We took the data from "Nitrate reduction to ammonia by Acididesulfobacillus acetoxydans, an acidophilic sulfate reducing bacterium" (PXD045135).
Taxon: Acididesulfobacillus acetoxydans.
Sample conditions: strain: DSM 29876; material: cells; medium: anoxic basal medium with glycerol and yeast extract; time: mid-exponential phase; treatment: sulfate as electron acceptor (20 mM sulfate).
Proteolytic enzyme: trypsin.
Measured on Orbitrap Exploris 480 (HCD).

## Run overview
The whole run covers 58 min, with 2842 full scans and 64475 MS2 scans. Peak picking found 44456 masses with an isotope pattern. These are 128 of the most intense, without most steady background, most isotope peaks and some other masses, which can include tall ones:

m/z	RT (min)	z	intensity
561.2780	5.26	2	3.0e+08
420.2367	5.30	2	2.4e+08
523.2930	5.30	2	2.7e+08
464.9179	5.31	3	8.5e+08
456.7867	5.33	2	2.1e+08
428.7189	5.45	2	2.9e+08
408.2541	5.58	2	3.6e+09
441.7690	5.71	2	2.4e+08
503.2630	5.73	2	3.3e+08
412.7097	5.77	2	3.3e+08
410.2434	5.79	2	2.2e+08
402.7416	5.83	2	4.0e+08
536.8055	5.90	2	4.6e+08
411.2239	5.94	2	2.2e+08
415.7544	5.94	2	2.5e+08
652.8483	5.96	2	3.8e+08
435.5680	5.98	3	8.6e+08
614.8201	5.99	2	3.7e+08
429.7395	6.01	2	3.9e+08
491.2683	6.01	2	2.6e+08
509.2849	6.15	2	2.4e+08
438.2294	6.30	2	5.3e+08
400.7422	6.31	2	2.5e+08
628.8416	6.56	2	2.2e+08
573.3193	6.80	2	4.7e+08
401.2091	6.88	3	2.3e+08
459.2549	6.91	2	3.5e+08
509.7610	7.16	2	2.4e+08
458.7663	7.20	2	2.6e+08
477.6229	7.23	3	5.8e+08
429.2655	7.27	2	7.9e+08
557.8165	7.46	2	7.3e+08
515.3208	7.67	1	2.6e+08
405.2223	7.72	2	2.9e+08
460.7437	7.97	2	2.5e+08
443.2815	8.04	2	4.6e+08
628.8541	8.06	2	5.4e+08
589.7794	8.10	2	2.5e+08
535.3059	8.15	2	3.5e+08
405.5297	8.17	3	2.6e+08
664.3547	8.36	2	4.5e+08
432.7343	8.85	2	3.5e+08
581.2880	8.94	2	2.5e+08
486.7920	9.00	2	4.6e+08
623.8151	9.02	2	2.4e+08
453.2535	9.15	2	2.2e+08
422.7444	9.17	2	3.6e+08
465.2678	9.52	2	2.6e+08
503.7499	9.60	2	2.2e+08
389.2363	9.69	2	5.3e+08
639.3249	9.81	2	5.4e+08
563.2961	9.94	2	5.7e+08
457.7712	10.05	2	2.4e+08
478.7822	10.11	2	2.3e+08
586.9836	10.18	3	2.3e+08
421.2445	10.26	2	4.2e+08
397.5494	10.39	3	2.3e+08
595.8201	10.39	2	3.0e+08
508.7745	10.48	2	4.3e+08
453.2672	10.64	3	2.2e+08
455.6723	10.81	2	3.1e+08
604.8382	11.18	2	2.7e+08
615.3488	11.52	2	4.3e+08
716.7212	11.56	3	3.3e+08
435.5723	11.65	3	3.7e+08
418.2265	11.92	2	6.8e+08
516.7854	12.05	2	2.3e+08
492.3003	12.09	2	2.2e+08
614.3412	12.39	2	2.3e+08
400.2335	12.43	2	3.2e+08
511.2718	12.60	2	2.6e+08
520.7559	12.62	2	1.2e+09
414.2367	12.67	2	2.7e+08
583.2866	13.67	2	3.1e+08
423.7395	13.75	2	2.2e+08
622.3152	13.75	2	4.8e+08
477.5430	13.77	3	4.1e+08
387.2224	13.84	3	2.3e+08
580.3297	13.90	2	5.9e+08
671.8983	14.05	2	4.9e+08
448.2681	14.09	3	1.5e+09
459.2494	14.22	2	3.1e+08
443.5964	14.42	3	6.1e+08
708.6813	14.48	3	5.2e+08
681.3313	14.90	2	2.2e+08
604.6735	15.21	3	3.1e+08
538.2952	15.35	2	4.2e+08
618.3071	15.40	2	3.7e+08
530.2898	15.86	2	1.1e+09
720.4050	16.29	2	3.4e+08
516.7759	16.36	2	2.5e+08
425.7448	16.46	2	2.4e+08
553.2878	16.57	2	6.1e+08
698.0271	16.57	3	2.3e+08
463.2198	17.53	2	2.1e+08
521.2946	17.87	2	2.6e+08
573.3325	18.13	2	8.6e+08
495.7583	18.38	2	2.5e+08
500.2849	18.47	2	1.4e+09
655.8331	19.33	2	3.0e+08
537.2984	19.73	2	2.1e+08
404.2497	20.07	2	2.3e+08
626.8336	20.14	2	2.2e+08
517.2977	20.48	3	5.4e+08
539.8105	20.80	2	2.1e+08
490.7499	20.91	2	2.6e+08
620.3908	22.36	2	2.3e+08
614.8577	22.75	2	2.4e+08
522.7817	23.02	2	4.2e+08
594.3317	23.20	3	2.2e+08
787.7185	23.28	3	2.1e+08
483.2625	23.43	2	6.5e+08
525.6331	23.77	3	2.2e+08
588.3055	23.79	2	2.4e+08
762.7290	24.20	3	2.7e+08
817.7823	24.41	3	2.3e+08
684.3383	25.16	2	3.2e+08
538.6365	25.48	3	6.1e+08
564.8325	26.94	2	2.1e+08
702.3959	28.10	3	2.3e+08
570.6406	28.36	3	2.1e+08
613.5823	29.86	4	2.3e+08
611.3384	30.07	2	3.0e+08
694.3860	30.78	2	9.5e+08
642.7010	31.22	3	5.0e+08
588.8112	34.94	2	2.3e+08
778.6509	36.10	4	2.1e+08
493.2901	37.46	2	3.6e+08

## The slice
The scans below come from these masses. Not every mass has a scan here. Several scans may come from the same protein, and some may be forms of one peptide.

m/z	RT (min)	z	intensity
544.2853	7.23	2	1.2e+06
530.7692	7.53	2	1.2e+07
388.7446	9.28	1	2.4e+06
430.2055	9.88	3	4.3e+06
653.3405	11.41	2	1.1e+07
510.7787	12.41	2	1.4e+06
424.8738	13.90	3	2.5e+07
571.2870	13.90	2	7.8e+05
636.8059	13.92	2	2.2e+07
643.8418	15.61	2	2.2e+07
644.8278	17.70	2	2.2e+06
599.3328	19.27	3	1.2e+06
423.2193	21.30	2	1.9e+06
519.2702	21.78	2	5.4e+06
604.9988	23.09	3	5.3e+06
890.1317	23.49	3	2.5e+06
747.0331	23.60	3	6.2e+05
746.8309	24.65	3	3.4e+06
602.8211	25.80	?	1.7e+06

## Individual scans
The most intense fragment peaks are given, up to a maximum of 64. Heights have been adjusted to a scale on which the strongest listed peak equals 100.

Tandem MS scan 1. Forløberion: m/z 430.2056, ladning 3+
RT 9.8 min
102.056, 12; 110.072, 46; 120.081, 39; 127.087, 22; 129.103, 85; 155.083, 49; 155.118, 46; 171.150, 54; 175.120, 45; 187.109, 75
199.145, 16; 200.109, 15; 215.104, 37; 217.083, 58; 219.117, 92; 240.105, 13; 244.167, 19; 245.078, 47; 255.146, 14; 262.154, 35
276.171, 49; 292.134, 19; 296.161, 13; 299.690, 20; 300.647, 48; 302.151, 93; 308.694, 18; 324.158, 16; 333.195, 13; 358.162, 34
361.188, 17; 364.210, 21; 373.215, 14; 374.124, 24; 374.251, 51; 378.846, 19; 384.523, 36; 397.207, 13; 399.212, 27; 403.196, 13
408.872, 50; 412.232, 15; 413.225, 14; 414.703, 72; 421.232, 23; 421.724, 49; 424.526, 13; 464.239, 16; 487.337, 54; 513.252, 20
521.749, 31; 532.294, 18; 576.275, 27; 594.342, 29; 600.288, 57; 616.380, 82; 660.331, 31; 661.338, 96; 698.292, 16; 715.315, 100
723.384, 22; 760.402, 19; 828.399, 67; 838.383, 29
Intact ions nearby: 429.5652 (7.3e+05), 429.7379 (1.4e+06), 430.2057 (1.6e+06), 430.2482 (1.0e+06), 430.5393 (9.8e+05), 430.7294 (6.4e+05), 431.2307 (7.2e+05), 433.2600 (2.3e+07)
What each peak is: y1 +R = 175.120; y2 +S = 262.154; y3 +H = 399.212; y3^2 = 200.109; y4 +N = 513.252; y5 +S = 600.288; y5^2 = 300.647; y6 +D = 715.315; y6^2 = 358.162; y7 +L = 828.399; y7^2 = 414.703; y8^2 +V = 464.239; y9^2 +D = 521.749; y5-NH3^2 = 292.134; y6-NH3 = 698.292; b4-CH4SO = 397.207; a2 = 219.117; precursor-CH4SO^3 = 408.872; precursor-NH3^3 = 424.526; imm. H = 110.072
Match: M[+15.9949]VDVLDSNHSR
Assignment confidence: very high

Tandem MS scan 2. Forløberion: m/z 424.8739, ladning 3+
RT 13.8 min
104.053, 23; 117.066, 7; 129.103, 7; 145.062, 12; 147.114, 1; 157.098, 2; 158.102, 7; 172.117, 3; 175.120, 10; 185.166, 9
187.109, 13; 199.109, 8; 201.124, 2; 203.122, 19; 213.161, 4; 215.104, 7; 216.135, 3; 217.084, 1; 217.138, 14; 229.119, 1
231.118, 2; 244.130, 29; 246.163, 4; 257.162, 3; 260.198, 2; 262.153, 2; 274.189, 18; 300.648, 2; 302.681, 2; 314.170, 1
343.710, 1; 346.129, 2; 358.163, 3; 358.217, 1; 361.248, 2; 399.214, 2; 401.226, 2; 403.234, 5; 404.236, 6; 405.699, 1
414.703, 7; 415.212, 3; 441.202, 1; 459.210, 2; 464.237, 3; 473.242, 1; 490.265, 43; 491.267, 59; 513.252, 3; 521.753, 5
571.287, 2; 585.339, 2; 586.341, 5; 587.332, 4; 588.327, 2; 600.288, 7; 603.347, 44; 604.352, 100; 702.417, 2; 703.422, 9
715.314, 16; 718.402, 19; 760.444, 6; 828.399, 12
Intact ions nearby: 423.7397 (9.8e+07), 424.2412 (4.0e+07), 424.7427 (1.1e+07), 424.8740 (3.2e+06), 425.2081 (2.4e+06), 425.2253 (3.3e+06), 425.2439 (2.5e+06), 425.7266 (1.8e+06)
Against scan 1, the neutral mass is about 16.00 Da lighter. Shared peaks include scan 1's y5, y5^2, y6, y6^2, y7, y7^2, y8^2 and y9^2.
What each peak is: y1 +R = 175.120; y2 +S = 262.153; y3 +H = 399.214; y4 +N = 513.252; y5 +S = 600.288; y5^2 = 300.648; y6 +D = 715.314; y6^2 = 358.163; y7 +L = 828.399; y7^2 = 414.703; y8^2 +V = 464.237; y9^2 +D = 521.753; y10^2 +V = 571.287; b2 +MV = 231.118; y7-H2O^2 = 405.699; a2 = 203.122; imm. M = 104.053
Match: MVDVLDSNHSR
Assignment confidence: very high
Another precursor seems to contribute: SGVLSEVR [z=2] - b2 = 145.062; b3 = 244.130; y2 = 274.189; y3 = 403.234; y4 = 490.265; y5 = 603.347; y6 = 702.417

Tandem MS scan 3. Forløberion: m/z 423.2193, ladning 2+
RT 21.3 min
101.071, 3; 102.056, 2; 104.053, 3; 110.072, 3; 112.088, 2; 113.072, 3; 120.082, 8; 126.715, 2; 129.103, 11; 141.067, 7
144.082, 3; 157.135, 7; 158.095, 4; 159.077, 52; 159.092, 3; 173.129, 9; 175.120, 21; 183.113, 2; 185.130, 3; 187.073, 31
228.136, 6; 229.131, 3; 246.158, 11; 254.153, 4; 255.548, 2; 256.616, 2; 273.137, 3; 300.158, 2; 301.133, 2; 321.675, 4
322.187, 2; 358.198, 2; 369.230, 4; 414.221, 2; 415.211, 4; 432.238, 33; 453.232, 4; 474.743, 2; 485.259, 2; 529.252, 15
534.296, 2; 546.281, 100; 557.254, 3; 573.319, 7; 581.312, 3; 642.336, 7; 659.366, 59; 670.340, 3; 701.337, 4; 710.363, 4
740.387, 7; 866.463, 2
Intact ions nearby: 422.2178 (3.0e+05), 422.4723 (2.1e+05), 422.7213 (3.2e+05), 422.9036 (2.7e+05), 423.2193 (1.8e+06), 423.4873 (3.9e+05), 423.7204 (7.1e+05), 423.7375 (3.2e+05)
What each peak is: y1 +R = 175.120; y2 +A = 246.158; y3 +W = 432.238; y4 +N = 546.281; y5 +L = 659.366; b2 +DA = 187.073; b3 +L = 300.158; y1-NH3 = 158.095; y2-NH3 = 229.131; y3-NH3 = 415.211; y4-NH3 = 529.252; y5-NH3 = 642.336; y5-NH3^2 = 321.675; a2 = 159.077; internal AL-CO = 157.135; internal AL = 185.130; internal LN = 228.136; internal NW-CO = 273.137; internal NW = 301.133; imm. R-NH3 = 112.088; imm. W = 159.092
Match: DALNWAR
Assignment confidence: very high

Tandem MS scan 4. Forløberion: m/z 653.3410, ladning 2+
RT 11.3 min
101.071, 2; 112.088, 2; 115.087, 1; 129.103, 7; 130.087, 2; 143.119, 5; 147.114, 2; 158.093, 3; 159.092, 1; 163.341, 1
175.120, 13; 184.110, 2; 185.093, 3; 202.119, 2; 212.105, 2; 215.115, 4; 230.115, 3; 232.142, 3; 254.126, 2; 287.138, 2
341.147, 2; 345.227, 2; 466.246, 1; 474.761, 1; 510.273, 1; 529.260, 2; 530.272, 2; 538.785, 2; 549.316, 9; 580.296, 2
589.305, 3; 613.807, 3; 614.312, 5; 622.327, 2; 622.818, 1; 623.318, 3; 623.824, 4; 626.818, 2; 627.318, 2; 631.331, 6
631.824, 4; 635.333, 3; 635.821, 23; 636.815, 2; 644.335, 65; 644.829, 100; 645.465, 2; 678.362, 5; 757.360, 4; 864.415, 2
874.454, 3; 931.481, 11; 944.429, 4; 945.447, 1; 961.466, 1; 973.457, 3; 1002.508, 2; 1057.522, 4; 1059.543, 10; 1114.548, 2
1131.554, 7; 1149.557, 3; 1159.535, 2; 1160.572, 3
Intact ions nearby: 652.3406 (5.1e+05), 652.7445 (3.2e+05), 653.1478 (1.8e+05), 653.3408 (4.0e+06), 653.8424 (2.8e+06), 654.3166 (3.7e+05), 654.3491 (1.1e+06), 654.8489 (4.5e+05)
What each peak is: y1 +R = 175.120; y2 +G = 232.142; y3 +L = 345.227; y5 +GF = 549.316; y6 +E = 678.362; y9^2 +GGR = 474.761; y10^2 +A = 510.273; y11^2 +G = 538.785; y12^2 +T = 589.305; b2 +QT = 230.115; b3 +G = 287.138; b8 = 757.360; b10 +GF = 961.466; b12 +LG = 1131.554; y1-NH3 = 158.093; y2-NH3 = 215.115; y8-NH3 = 874.454; y9-NH3 = 931.481; y9-NH3^2 = 466.246; y10-NH3 = 1002.508; y11-NH3 = 1059.543; y11-NH3^2 = 530.272; y12-NH3 = 1160.572; y12-H2O^2 = 580.296; b2-H2O = 212.105; b4-NH3 = 341.147; b10-NH3 = 944.429; b11-NH3 = 1057.522; b11-NH3^2 = 529.260; b12-NH3 = 1114.548; a1 = 101.071; a2 = 202.119; precursor-H2O^2 = 644.335; precursor-NH3^2 = 644.829; imm. R-NH3 = 112.088
Match: QTGAGGREGFLGR
Assignment confidence: very high

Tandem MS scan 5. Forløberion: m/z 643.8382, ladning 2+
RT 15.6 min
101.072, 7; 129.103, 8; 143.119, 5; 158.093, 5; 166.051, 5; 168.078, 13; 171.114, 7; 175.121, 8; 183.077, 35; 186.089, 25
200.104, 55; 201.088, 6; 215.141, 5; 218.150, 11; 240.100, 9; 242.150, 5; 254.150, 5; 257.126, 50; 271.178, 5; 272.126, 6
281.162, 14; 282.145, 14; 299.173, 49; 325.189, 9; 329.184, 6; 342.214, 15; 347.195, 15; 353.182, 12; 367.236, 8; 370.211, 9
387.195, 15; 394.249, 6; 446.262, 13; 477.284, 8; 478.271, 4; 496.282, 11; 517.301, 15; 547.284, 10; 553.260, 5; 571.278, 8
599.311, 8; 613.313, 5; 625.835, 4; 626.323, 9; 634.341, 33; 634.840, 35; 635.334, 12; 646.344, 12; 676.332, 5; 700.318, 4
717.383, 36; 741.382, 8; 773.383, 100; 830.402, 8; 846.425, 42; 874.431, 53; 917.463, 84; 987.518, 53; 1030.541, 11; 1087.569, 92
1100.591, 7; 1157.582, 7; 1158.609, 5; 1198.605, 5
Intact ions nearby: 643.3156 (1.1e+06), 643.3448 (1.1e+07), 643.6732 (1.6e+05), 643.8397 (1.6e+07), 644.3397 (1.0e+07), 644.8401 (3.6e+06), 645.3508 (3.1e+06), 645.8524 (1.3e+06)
What each peak is: y2 +AK = 218.150; y3 +E = 347.195; y4 +V = 446.262; y5 +A = 517.301; y6 +E = 646.344; y7 +A = 717.383; y8 +E = 846.425; y9 +A = 917.463; y10 +L = 1030.541; y11 +G = 1087.569; b2 +AQ = 200.104; b3 +G = 257.126; b4 +L = 370.211; y1-H2O = 129.103; y3-H2O = 329.184; y12-NH3 = 1198.605; y12-H2O^2 = 599.311; b2-NH3 = 183.077; b3-NH3 = 240.100; b4-NH3 = 353.182; b6-NH3 = 553.260; a4 = 342.214; internal GL-CO = 143.119; internal GL = 171.114; internal AE = 201.088; internal GLA = 242.150; internal AEA = 272.126; imm. Q = 101.072
Match: AQGLAEAEAVEAK
Assignment confidence: very high
Another precursor seems to contribute: QGIITPETAAER [z=2] - y1 = 175.121; b2 = 186.089; b3 = 299.173; y5 = 547.284; y6 = 676.332; y7 = 773.383; y8 = 874.431; y9 = 987.518

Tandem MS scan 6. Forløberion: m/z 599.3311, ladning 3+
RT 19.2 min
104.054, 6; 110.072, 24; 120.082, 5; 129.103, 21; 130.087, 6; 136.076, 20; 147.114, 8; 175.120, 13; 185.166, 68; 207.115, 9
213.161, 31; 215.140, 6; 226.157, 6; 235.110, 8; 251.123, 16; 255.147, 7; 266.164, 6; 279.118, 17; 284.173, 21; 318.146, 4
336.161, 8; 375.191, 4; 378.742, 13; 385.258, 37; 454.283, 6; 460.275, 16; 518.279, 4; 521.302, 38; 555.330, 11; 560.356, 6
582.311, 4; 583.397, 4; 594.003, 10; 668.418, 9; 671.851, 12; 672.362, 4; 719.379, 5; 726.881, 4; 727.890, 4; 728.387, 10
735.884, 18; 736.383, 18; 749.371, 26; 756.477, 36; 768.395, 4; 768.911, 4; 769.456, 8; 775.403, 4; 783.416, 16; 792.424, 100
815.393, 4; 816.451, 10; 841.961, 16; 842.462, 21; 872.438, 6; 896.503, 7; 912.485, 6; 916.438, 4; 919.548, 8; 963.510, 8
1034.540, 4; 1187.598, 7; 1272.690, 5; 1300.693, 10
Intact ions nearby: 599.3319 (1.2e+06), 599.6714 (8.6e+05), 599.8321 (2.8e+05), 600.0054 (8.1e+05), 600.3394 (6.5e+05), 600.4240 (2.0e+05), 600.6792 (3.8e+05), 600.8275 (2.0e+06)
What each peak is: y1 +K = 147.114; y2 +H = 284.173; y4 +GI = 454.283; y5 +T = 555.330; y6 +L = 668.418; y7 +T = 769.456; y12^2 = 671.851; y13^2 +Q = 735.884; y14^2 +L = 792.424; y15^2 +V = 841.961; b2 +LV = 213.161; b8 = 896.503; y1-H2O = 129.103; y1-NH3 = 130.087; y2-H2O = 266.164; y13-H2O^2 = 726.881; y14-H2O^2 = 783.416; b15-H2O^2 = 816.451; a2 = 185.166; internal TL = 215.140; imm. M = 104.054; imm. H = 110.072; y13^2 13C = 736.383; y15^2 13C = 842.462
Match: LVLQDRGNMTLTGIHK
Assignment confidence: high

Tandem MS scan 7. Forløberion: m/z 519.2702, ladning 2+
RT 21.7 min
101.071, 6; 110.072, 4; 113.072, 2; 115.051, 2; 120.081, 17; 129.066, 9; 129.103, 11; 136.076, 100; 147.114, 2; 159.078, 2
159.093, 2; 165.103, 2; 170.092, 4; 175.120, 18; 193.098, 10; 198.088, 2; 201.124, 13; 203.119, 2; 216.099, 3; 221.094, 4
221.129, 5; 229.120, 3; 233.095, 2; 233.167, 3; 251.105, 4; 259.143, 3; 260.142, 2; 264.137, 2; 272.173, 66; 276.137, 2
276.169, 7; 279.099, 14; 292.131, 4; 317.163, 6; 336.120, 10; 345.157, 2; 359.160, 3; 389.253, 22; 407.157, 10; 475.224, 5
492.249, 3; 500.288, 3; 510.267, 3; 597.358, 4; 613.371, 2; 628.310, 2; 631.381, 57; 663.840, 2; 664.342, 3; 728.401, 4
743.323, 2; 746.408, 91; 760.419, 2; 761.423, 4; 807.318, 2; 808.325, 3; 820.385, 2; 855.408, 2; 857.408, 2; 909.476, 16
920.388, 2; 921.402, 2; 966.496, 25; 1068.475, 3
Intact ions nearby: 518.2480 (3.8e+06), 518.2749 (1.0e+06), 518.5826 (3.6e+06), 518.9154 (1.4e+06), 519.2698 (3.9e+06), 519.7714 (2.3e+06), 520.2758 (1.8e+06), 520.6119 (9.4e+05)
What each peak is: y1 +R = 175.120; y2 +T = 276.169; y3 +L = 389.253; y5 +LE = 631.381; y6 +D = 746.408; y7 +Y = 909.476; y8 +G = 966.496; b2 +AG = 129.066; b3 +Y = 292.131; b4 +D = 407.157; y2-NH3 = 259.143; y4-H2O = 500.288; y5-H2O = 613.371; y6-H2O = 728.401; a2 = 101.071; a3 = 264.137; precursor-H2O^2 = 510.267; internal GY-CO = 193.098; internal DL-CO = 201.124; internal GY = 221.094; internal DL = 229.120; internal YD-CO = 251.105; internal YD = 279.099; internal GYD = 336.120; imm. Y = 136.076
Match: AGYDLELTR
Assignment confidence: very high

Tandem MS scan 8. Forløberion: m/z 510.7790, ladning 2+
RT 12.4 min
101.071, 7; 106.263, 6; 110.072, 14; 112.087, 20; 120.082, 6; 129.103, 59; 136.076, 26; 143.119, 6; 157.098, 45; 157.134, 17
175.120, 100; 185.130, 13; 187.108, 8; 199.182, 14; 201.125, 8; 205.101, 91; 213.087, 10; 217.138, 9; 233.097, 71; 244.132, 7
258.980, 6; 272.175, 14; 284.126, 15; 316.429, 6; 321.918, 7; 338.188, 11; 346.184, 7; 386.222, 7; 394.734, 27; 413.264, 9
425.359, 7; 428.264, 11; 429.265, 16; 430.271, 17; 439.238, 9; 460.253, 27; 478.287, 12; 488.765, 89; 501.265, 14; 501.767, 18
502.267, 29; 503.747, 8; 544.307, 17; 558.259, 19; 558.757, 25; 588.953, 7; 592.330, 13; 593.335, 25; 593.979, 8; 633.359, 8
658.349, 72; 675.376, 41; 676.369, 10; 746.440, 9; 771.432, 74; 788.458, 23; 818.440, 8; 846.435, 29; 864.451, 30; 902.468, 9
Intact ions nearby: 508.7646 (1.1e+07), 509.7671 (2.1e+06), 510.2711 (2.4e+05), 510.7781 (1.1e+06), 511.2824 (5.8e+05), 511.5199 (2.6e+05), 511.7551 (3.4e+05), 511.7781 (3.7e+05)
What each peak is: y1 +R = 175.120; y5 = 675.376; y5^2 = 338.188; y6 +I = 788.458; y6^2 = 394.734; y7^2 +M = 460.253; b2 +TM = 233.097; b3 +I = 346.184; b7 = 846.435; y3-NH3 = 413.264; y4-NH3 = 544.307; y5-NH3 = 658.349; y6-NH3 = 771.432; y6-NH3^2 = 386.222; y7-NH3 = 902.468; a2 = 205.101; a7 = 818.440; precursor-H2O^2 = 501.767; precursor-NH3^2 = 502.267; internal NMVR = 501.265; imm. R-NH3 = 112.087
Match: TMINMVRR
Assignment confidence: high

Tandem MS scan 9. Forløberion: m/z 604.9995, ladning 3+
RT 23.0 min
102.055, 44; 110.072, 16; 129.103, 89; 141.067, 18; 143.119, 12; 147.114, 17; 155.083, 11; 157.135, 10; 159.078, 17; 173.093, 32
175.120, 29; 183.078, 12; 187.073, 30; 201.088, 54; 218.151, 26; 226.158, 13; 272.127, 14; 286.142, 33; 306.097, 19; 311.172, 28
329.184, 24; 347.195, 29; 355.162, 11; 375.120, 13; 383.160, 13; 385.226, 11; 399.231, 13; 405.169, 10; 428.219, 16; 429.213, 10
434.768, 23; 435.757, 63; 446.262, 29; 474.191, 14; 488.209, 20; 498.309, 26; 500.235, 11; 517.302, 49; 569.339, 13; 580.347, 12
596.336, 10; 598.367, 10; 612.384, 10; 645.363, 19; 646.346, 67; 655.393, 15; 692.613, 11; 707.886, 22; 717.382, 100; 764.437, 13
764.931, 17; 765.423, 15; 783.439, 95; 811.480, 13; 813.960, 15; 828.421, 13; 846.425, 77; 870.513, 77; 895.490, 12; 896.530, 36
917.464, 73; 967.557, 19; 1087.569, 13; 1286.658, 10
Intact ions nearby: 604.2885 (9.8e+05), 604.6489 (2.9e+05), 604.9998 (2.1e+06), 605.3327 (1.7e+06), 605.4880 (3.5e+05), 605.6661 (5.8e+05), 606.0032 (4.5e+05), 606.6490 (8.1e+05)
Relative to scan 5, the neutral mass is about 526.31 Da heavier. The peaks in common include that scan's y3, y4, y5, y6, y7, y8, y9 and y11. Shifted by that mass: that scan's b3 to 783.439 (b8 here), b4 to 896.530 (b9 here).
What each peak is: y1 +K = 147.114; y2 +A = 218.151; y3 +E = 347.195; y4 +V = 446.262; y5 +A = 517.302; y6 +E = 646.346; y7 +A = 717.382; y8 +E = 846.425; y9 +A = 917.464; y11 +GL = 1087.569; y13 +AQ = 1286.658; y14^2 +K = 707.886; y15^2 +L = 764.437; y16^2 +V = 813.960; b2 +AD = 187.073; b3 +V = 286.142; b4 +L = 399.231; b6 +KA = 598.367; b8 +QG = 783.439; b9 +L = 896.530; b10 +A = 967.557; y1-H2O = 129.103; y3-H2O = 329.184; y8-H2O = 828.421; b6-H2O = 580.347; b8-H2O = 765.423; a2 = 159.078; internal AE-CO = 173.093; internal AE-H2O = 183.078; internal AE = 201.088; internal AEA = 272.127; imm. E = 102.055
Match: ADVLKAQGLAEAEAVEAK
Assignment confidence: very high

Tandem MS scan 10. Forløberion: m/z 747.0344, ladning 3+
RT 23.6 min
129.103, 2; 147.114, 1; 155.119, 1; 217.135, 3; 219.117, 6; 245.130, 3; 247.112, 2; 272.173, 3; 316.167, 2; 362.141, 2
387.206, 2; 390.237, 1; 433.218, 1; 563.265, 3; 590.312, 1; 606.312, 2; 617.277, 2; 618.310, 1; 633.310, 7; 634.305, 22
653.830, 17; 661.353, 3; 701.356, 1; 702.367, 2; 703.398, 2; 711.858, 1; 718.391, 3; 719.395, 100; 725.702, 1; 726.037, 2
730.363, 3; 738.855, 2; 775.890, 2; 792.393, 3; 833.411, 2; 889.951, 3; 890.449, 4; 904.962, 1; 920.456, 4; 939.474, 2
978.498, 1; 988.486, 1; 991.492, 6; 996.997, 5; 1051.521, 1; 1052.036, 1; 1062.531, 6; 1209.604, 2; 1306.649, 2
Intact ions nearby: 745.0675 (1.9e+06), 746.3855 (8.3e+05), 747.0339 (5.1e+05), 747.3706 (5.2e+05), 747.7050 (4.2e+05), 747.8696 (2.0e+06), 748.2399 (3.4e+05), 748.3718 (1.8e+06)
Compared with scan 1, the neutral mass is about 950.49 Da heavier. Shifted by that mass, divided by the ion's charge: that scan's y5^2 to 775.890 (y13^2 here), y6^2 to 833.411 (y14^2 here), y7^2 to 889.951 (y15^2 here), y8^2 to 939.474 (y16^2 here), y9^2 to 996.997 (y17^2 here).
What each peak is: y1 +K = 147.114; y13^2 = 775.890; y14^2 +D = 833.411; y15^2 +L = 889.951; y16^2 +V = 939.474; y17^2 +D = 996.997; b2 +M[+15.9949]V = 247.112; b3 +D = 362.141; y1-H2O = 129.103; y6-NH3 = 718.391; y17-NH3^2 = 988.486; a2 = 219.117; precursor-CH4SO^3 = 725.702; precursor-CH4SO^3 13C = 726.037; y15^2 13C = 890.449
Match: M[+15.9949]VDVLDSNHSRYAVFDQVK
Assignment confidence: high

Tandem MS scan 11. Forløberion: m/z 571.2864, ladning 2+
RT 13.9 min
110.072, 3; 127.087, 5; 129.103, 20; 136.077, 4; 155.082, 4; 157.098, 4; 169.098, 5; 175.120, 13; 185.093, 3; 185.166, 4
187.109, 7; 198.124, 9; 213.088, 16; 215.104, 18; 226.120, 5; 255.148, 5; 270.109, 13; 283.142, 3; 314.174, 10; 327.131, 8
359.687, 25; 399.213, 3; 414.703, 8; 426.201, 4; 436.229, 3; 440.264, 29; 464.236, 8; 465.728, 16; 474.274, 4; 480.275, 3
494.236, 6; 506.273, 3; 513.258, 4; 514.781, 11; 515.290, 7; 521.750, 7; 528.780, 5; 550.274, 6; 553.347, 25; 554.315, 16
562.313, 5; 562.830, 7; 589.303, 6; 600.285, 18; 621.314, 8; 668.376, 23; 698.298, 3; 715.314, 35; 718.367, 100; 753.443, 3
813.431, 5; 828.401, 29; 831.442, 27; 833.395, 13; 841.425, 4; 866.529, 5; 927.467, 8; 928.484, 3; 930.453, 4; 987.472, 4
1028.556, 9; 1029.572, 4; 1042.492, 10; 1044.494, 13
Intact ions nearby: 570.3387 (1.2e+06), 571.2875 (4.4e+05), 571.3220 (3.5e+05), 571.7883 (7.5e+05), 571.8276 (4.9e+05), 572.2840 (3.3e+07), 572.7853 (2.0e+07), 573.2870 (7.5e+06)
Against scan 2, the neutral mass is about 131.04 Da lighter. The two peak together, so the shorter may have broken off the longer in the ion source. Recurring here: scan 2's y3, y4, y5, y6, y7, y7^2, y8^2 and y9^2.
What each peak is: y1 +R = 175.120; y3 +HS = 399.213; y4 +N = 513.258; y5 +S = 600.285; y6 +D = 715.314; y7 +L = 828.401; y7^2 = 414.703; y8 +V = 927.467; y8^2 = 464.236; y9 +D = 1042.492; y9^2 = 521.750; b2 +VD = 215.104; b3 +V = 314.174; y6-NH3 = 698.298; a2 = 187.109; imm. H = 110.072
Match: VDVLDSNHSR
Assignment confidence: very high

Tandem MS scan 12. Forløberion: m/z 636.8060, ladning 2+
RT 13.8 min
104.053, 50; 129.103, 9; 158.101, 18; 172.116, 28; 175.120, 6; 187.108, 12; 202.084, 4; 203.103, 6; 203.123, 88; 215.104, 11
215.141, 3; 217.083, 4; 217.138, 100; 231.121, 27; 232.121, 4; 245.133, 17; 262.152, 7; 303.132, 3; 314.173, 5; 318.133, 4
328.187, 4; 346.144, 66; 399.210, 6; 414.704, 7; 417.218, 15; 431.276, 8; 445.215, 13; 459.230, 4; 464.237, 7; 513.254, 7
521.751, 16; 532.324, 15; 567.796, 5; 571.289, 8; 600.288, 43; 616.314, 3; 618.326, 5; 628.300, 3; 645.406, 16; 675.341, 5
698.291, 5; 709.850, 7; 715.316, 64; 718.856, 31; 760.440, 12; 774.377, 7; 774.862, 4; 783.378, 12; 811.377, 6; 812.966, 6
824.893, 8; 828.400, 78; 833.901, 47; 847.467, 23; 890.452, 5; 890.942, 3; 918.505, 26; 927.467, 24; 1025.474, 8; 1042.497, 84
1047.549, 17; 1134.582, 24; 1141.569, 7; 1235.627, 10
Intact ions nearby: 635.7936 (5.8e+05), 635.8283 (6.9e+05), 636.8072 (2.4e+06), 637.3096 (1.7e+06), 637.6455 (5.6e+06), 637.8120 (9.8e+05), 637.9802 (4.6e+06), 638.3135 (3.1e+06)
The same neutral mass as scan 2, in a different charge state and at about the same time. The peaks in common include scan 2's y4, y5, y6, y7, y7^2, y8^2, y9^2 and y10^2.
What each peak is: y1 +R = 175.120; y2 +S = 262.152; y3 +H = 399.210; y4 +N = 513.254; y5 +S = 600.288; y6 +D = 715.316; y7 +L = 828.400; y7^2 = 414.704; y8 +V = 927.467; y8^2 = 464.237; y9 +D = 1042.497; y9^2 = 521.751; y10 +V = 1141.569; y10^2 = 571.289; b2 +MV = 231.121; b3 +D = 346.144; b4 +V = 445.215; y6-NH3 = 698.291; y7-NH3 = 811.377; y9-NH3 = 1025.474; a2 = 203.123; a4 = 417.218; precursor-NH3^2 = 628.300; internal VD-CO = 187.108; internal SN = 202.084; internal VD = 215.104; internal VDV = 314.173; internal DVL = 328.187; imm. M = 104.053
Match: MVDVLDSNHSR
Assignment confidence: very high

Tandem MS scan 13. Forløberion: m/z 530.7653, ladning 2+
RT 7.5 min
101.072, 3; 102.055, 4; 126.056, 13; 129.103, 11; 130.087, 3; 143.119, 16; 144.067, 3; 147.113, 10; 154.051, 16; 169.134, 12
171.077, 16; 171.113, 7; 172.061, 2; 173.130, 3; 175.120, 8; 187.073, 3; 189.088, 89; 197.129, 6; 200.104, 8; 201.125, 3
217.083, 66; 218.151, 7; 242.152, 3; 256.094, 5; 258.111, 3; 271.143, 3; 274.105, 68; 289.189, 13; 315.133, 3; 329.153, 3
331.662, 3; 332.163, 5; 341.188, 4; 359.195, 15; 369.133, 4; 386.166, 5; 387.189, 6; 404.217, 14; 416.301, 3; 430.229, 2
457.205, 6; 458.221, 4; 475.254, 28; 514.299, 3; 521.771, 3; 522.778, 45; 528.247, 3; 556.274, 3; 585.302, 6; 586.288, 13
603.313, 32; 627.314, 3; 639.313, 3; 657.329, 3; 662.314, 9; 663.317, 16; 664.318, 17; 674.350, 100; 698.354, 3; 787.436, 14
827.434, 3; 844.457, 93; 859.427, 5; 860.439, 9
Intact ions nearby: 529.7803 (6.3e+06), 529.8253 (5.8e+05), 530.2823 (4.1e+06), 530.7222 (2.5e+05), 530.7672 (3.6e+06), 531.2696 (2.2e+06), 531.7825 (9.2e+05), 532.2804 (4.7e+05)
What each peak is: y1 +K = 147.113; y2 +A = 218.151; y3 +A = 289.189; y4 +D = 404.217; y5 +A = 475.254; y6 +Q = 603.313; y7 +A = 674.350; y8 +L = 787.436; y9 +G = 844.457; b2 +SE = 217.083; b3 +G = 274.105; b4 +L = 387.189; b6 +AQ = 586.288; b7 +A = 657.329; y1-H2O = 129.103; y1-NH3 = 130.087; y2-NH3 = 201.125; y6-H2O = 585.302; y9-NH3 = 827.434; b3-H2O = 256.094; b7-H2O = 639.313; a2 = 189.088; a4 = 359.195; internal GL-CO = 143.119; internal GL = 171.113; internal EG = 187.073; internal AQ = 200.104; internal GLA = 242.152; internal ADA = 258.111; internal AQA = 271.143; internal QAD = 315.133; imm. Q = 101.072; imm. E = 102.055
Match: SEGLAQADAAK
Assignment confidence: high

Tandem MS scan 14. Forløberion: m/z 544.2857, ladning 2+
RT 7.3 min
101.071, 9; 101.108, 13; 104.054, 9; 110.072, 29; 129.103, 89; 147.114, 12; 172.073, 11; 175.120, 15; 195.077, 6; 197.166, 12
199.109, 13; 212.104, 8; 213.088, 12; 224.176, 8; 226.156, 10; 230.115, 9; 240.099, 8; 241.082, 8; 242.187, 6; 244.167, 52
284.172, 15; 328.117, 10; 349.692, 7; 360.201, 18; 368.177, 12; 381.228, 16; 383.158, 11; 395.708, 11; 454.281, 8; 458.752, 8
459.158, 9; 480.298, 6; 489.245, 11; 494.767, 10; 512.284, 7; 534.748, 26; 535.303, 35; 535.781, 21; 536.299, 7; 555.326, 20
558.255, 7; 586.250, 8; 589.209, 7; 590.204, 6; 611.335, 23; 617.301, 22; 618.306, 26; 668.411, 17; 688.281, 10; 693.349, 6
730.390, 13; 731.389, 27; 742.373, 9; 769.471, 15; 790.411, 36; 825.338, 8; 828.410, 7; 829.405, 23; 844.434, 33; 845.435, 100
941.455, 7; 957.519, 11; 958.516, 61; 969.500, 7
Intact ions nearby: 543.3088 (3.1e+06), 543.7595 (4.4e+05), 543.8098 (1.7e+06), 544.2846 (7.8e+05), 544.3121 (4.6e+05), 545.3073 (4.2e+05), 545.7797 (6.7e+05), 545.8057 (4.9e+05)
Relative to scan 6, this peptide measures about 708.41 Da lighter. The peaks in common include that scan's y1, y2, y4, y5 and y6.
What each peak is: y1 +K = 147.114; y2 +H = 284.172; y4 +GI = 454.281; y5 +T = 555.326; y6 +L = 668.411; y8^2 +M[+15.9949]T = 458.752; b2 +GN = 172.073; b9 = 941.455; y1-H2O = 129.103; precursor-CH4SO^2 = 512.284; imm. K = 101.108; imm. M = 104.054; imm. H = 110.072
Match: GNM[+15.9949]TLTGIHK
Assignment confidence: high
Another precursor seems to contribute: KLNLQEGQR [z=2] - y1 = 175.120; b2 = 242.187; y3 = 360.201; y4 = 489.245; y5 = 617.301; y6 = 730.390; y7 = 844.434; y8 = 957.519

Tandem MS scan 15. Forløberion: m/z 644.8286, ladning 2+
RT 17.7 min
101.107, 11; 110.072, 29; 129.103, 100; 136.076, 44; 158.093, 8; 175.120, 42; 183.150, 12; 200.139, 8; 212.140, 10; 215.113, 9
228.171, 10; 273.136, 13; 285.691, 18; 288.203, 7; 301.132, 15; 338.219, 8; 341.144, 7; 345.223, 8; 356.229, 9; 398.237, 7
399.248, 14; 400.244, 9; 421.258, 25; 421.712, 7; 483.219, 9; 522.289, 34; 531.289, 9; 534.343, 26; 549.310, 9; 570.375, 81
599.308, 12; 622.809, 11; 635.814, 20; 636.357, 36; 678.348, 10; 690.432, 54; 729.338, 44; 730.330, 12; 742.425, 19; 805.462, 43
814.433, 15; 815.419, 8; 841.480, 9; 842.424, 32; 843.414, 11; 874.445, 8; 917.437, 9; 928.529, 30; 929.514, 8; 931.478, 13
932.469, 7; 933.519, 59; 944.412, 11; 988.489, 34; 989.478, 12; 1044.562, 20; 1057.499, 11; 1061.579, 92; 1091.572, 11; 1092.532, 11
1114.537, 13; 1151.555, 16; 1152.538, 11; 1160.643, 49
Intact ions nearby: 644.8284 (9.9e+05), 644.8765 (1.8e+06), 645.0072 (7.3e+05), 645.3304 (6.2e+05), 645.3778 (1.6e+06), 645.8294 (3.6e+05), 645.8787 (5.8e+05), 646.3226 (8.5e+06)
Relative to scan 4, the neutral mass is about 17.02 Da lighter. The peaks in common include scan 4's y1, y3, y5 and y6. Moved by the same mass: that scan's b12 to 1114.537.
What each peak is: y1 +R = 175.120; y3 +LG = 345.223; y5 +GF = 549.310; y6 +E = 678.348; b4 = 341.144; b10 = 944.412; b11 +L = 1057.499; b12 +G = 1114.537; y1-NH3 = 158.093; y2-NH3 = 215.113; y8-NH3 = 874.445; y9-NH3 = 931.478; precursor-H2O^2 = 635.814
Match: [-17.0265]-QTGAGGREGFLGR
Assignment confidence: high

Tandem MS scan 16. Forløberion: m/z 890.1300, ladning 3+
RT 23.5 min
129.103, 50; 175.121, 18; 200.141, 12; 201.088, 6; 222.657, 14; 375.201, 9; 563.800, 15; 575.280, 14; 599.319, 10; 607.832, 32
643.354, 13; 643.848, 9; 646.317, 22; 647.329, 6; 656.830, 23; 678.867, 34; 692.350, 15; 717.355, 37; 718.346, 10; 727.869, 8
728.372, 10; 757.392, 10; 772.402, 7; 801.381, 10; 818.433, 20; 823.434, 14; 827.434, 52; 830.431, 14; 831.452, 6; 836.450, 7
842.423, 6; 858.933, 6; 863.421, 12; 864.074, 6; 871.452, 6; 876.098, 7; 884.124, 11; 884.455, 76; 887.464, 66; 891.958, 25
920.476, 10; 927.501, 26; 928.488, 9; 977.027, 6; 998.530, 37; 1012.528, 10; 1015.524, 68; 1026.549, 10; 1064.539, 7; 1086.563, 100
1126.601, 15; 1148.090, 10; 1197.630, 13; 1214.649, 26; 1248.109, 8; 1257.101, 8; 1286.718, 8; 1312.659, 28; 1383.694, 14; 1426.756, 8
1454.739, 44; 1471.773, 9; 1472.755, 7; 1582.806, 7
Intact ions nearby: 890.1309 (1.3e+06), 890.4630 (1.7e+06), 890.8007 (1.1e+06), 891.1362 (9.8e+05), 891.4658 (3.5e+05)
What each peak is: y1 +R = 175.121; y3 +AE = 375.201; y5 +AE = 575.280; y6 +A = 646.317; y7 +A = 717.355; y8 +L = 830.431; y9 +G = 887.464; y10 +Q = 1015.524; y11 +A = 1086.563; y12 +K = 1214.649; y12^2 = 607.832; y13^2 +A = 643.354; y14^2 +A = 678.867; y15 +D = 1471.773; y18^2 +AQA = 871.452; y22^2 = 1064.539; y25^3 +ALR = 823.434; b2 +AE = 201.088; b7 = 757.392; b9 +GL = 927.501; b10 +A = 998.530; b11 +Q = 1126.601; b11^2 = 563.800; b12 +A = 1197.630; b12^2 = 599.319; b13 +D = 1312.659; b13^2 = 656.830; b14 +A = 1383.694; b14^2 = 692.350; b15 +A = 1454.739; b15^2 = 727.869; b16 +K = 1582.806; b17^2 +A = 827.434; y21-NH3^2 = 1012.528; b17-H2O^2 = 818.433; precursor-H2O^3 = 884.124; precursor-NH3^3 = 884.455; internal AK = 200.141; b15^2 13C = 728.372
Match: AEALRSEGLAQADAAKAQGLAAAEAER
Assignment confidence: very high

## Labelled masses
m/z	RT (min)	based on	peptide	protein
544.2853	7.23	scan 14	GNM[+15.9949]TLTGIHK	Sporulation protein YabP (A0A8S0WE71)
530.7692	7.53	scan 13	SEGLAQADAAK	Flotillin, C-terminal domain protein (A0A8S0WWC2)
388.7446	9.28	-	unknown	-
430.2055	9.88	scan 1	M[+15.9949]VDVLDSNHSR	Alcohol dehydrogenase (A0A8S0X475)
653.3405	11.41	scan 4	QTGAGGREGFLGR	Sporulation protein YabP (A0A8S0WE71)
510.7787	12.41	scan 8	TMINMVRR	hisF
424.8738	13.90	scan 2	MVDVLDSNHSR	Alcohol dehydrogenase (A0A8S0X475)
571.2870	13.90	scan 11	VDVLDSNHSR	Alcohol dehydrogenase (A0A8S0X475)
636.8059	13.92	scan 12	MVDVLDSNHSR	Alcohol dehydrogenase (A0A8S0X475)
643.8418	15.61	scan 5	AQGLAEAEAVEAK	Flotillin, C-terminal domain protein (A0A8S0WWC2)
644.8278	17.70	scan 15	[-17.0265]-QTGAGGREGFLGR	Sporulation protein YabP (A0A8S0WE71)
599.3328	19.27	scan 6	LVLQDRGNMTLTGIHK	Sporulation protein YabP (A0A8S0WE71)
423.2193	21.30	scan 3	DALNWAR	hisF
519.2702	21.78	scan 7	AGYDLELTR	hisF
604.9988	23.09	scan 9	ADVLKAQGLAEAEAVEAK	Flotillin, C-terminal domain protein (A0A8S0WWC2)
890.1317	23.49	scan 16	AEALRSEGLAQADAAKAQGLAAAEAER	Flotillin, C-terminal domain protein (A0A8S0WWC2)
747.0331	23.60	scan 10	M[+15.9949]VDVLDSNHSRYAVFDQVK	Alcohol dehydrogenase (A0A8S0X475)
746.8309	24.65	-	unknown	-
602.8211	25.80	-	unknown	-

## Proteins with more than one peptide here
- Scans 1, 2, 10, 11 and 12: 3 peptides of Alcohol dehydrogenase (DEACI_1273, A0A8S0X475). These scans cover residues 57-75 of its 392 residues.
- Scans 3, 7 and 8: 3 peptides of Imidazole glycerol phosphate synthase subunit HisF (hisF, A0A8S0Y3U1). These scans cover residues 61-68, 153-159 and 181-189 of its 258 residues.
- Scans 4, 6, 14 and 15: 3 peptides of Sporulation protein YabP (DEACI_0536, A0A8S0WE71). These scans cover residues 20-35 and 86-98 of its 101 residues.
- Scans 5, 9, 13 and 16: 4 peptides of Flotillin, C-terminal domain protein (DEACI_0823, A0A8S0WWC2). These scans cover residues 348-374 and 381-398 of its 504 residues.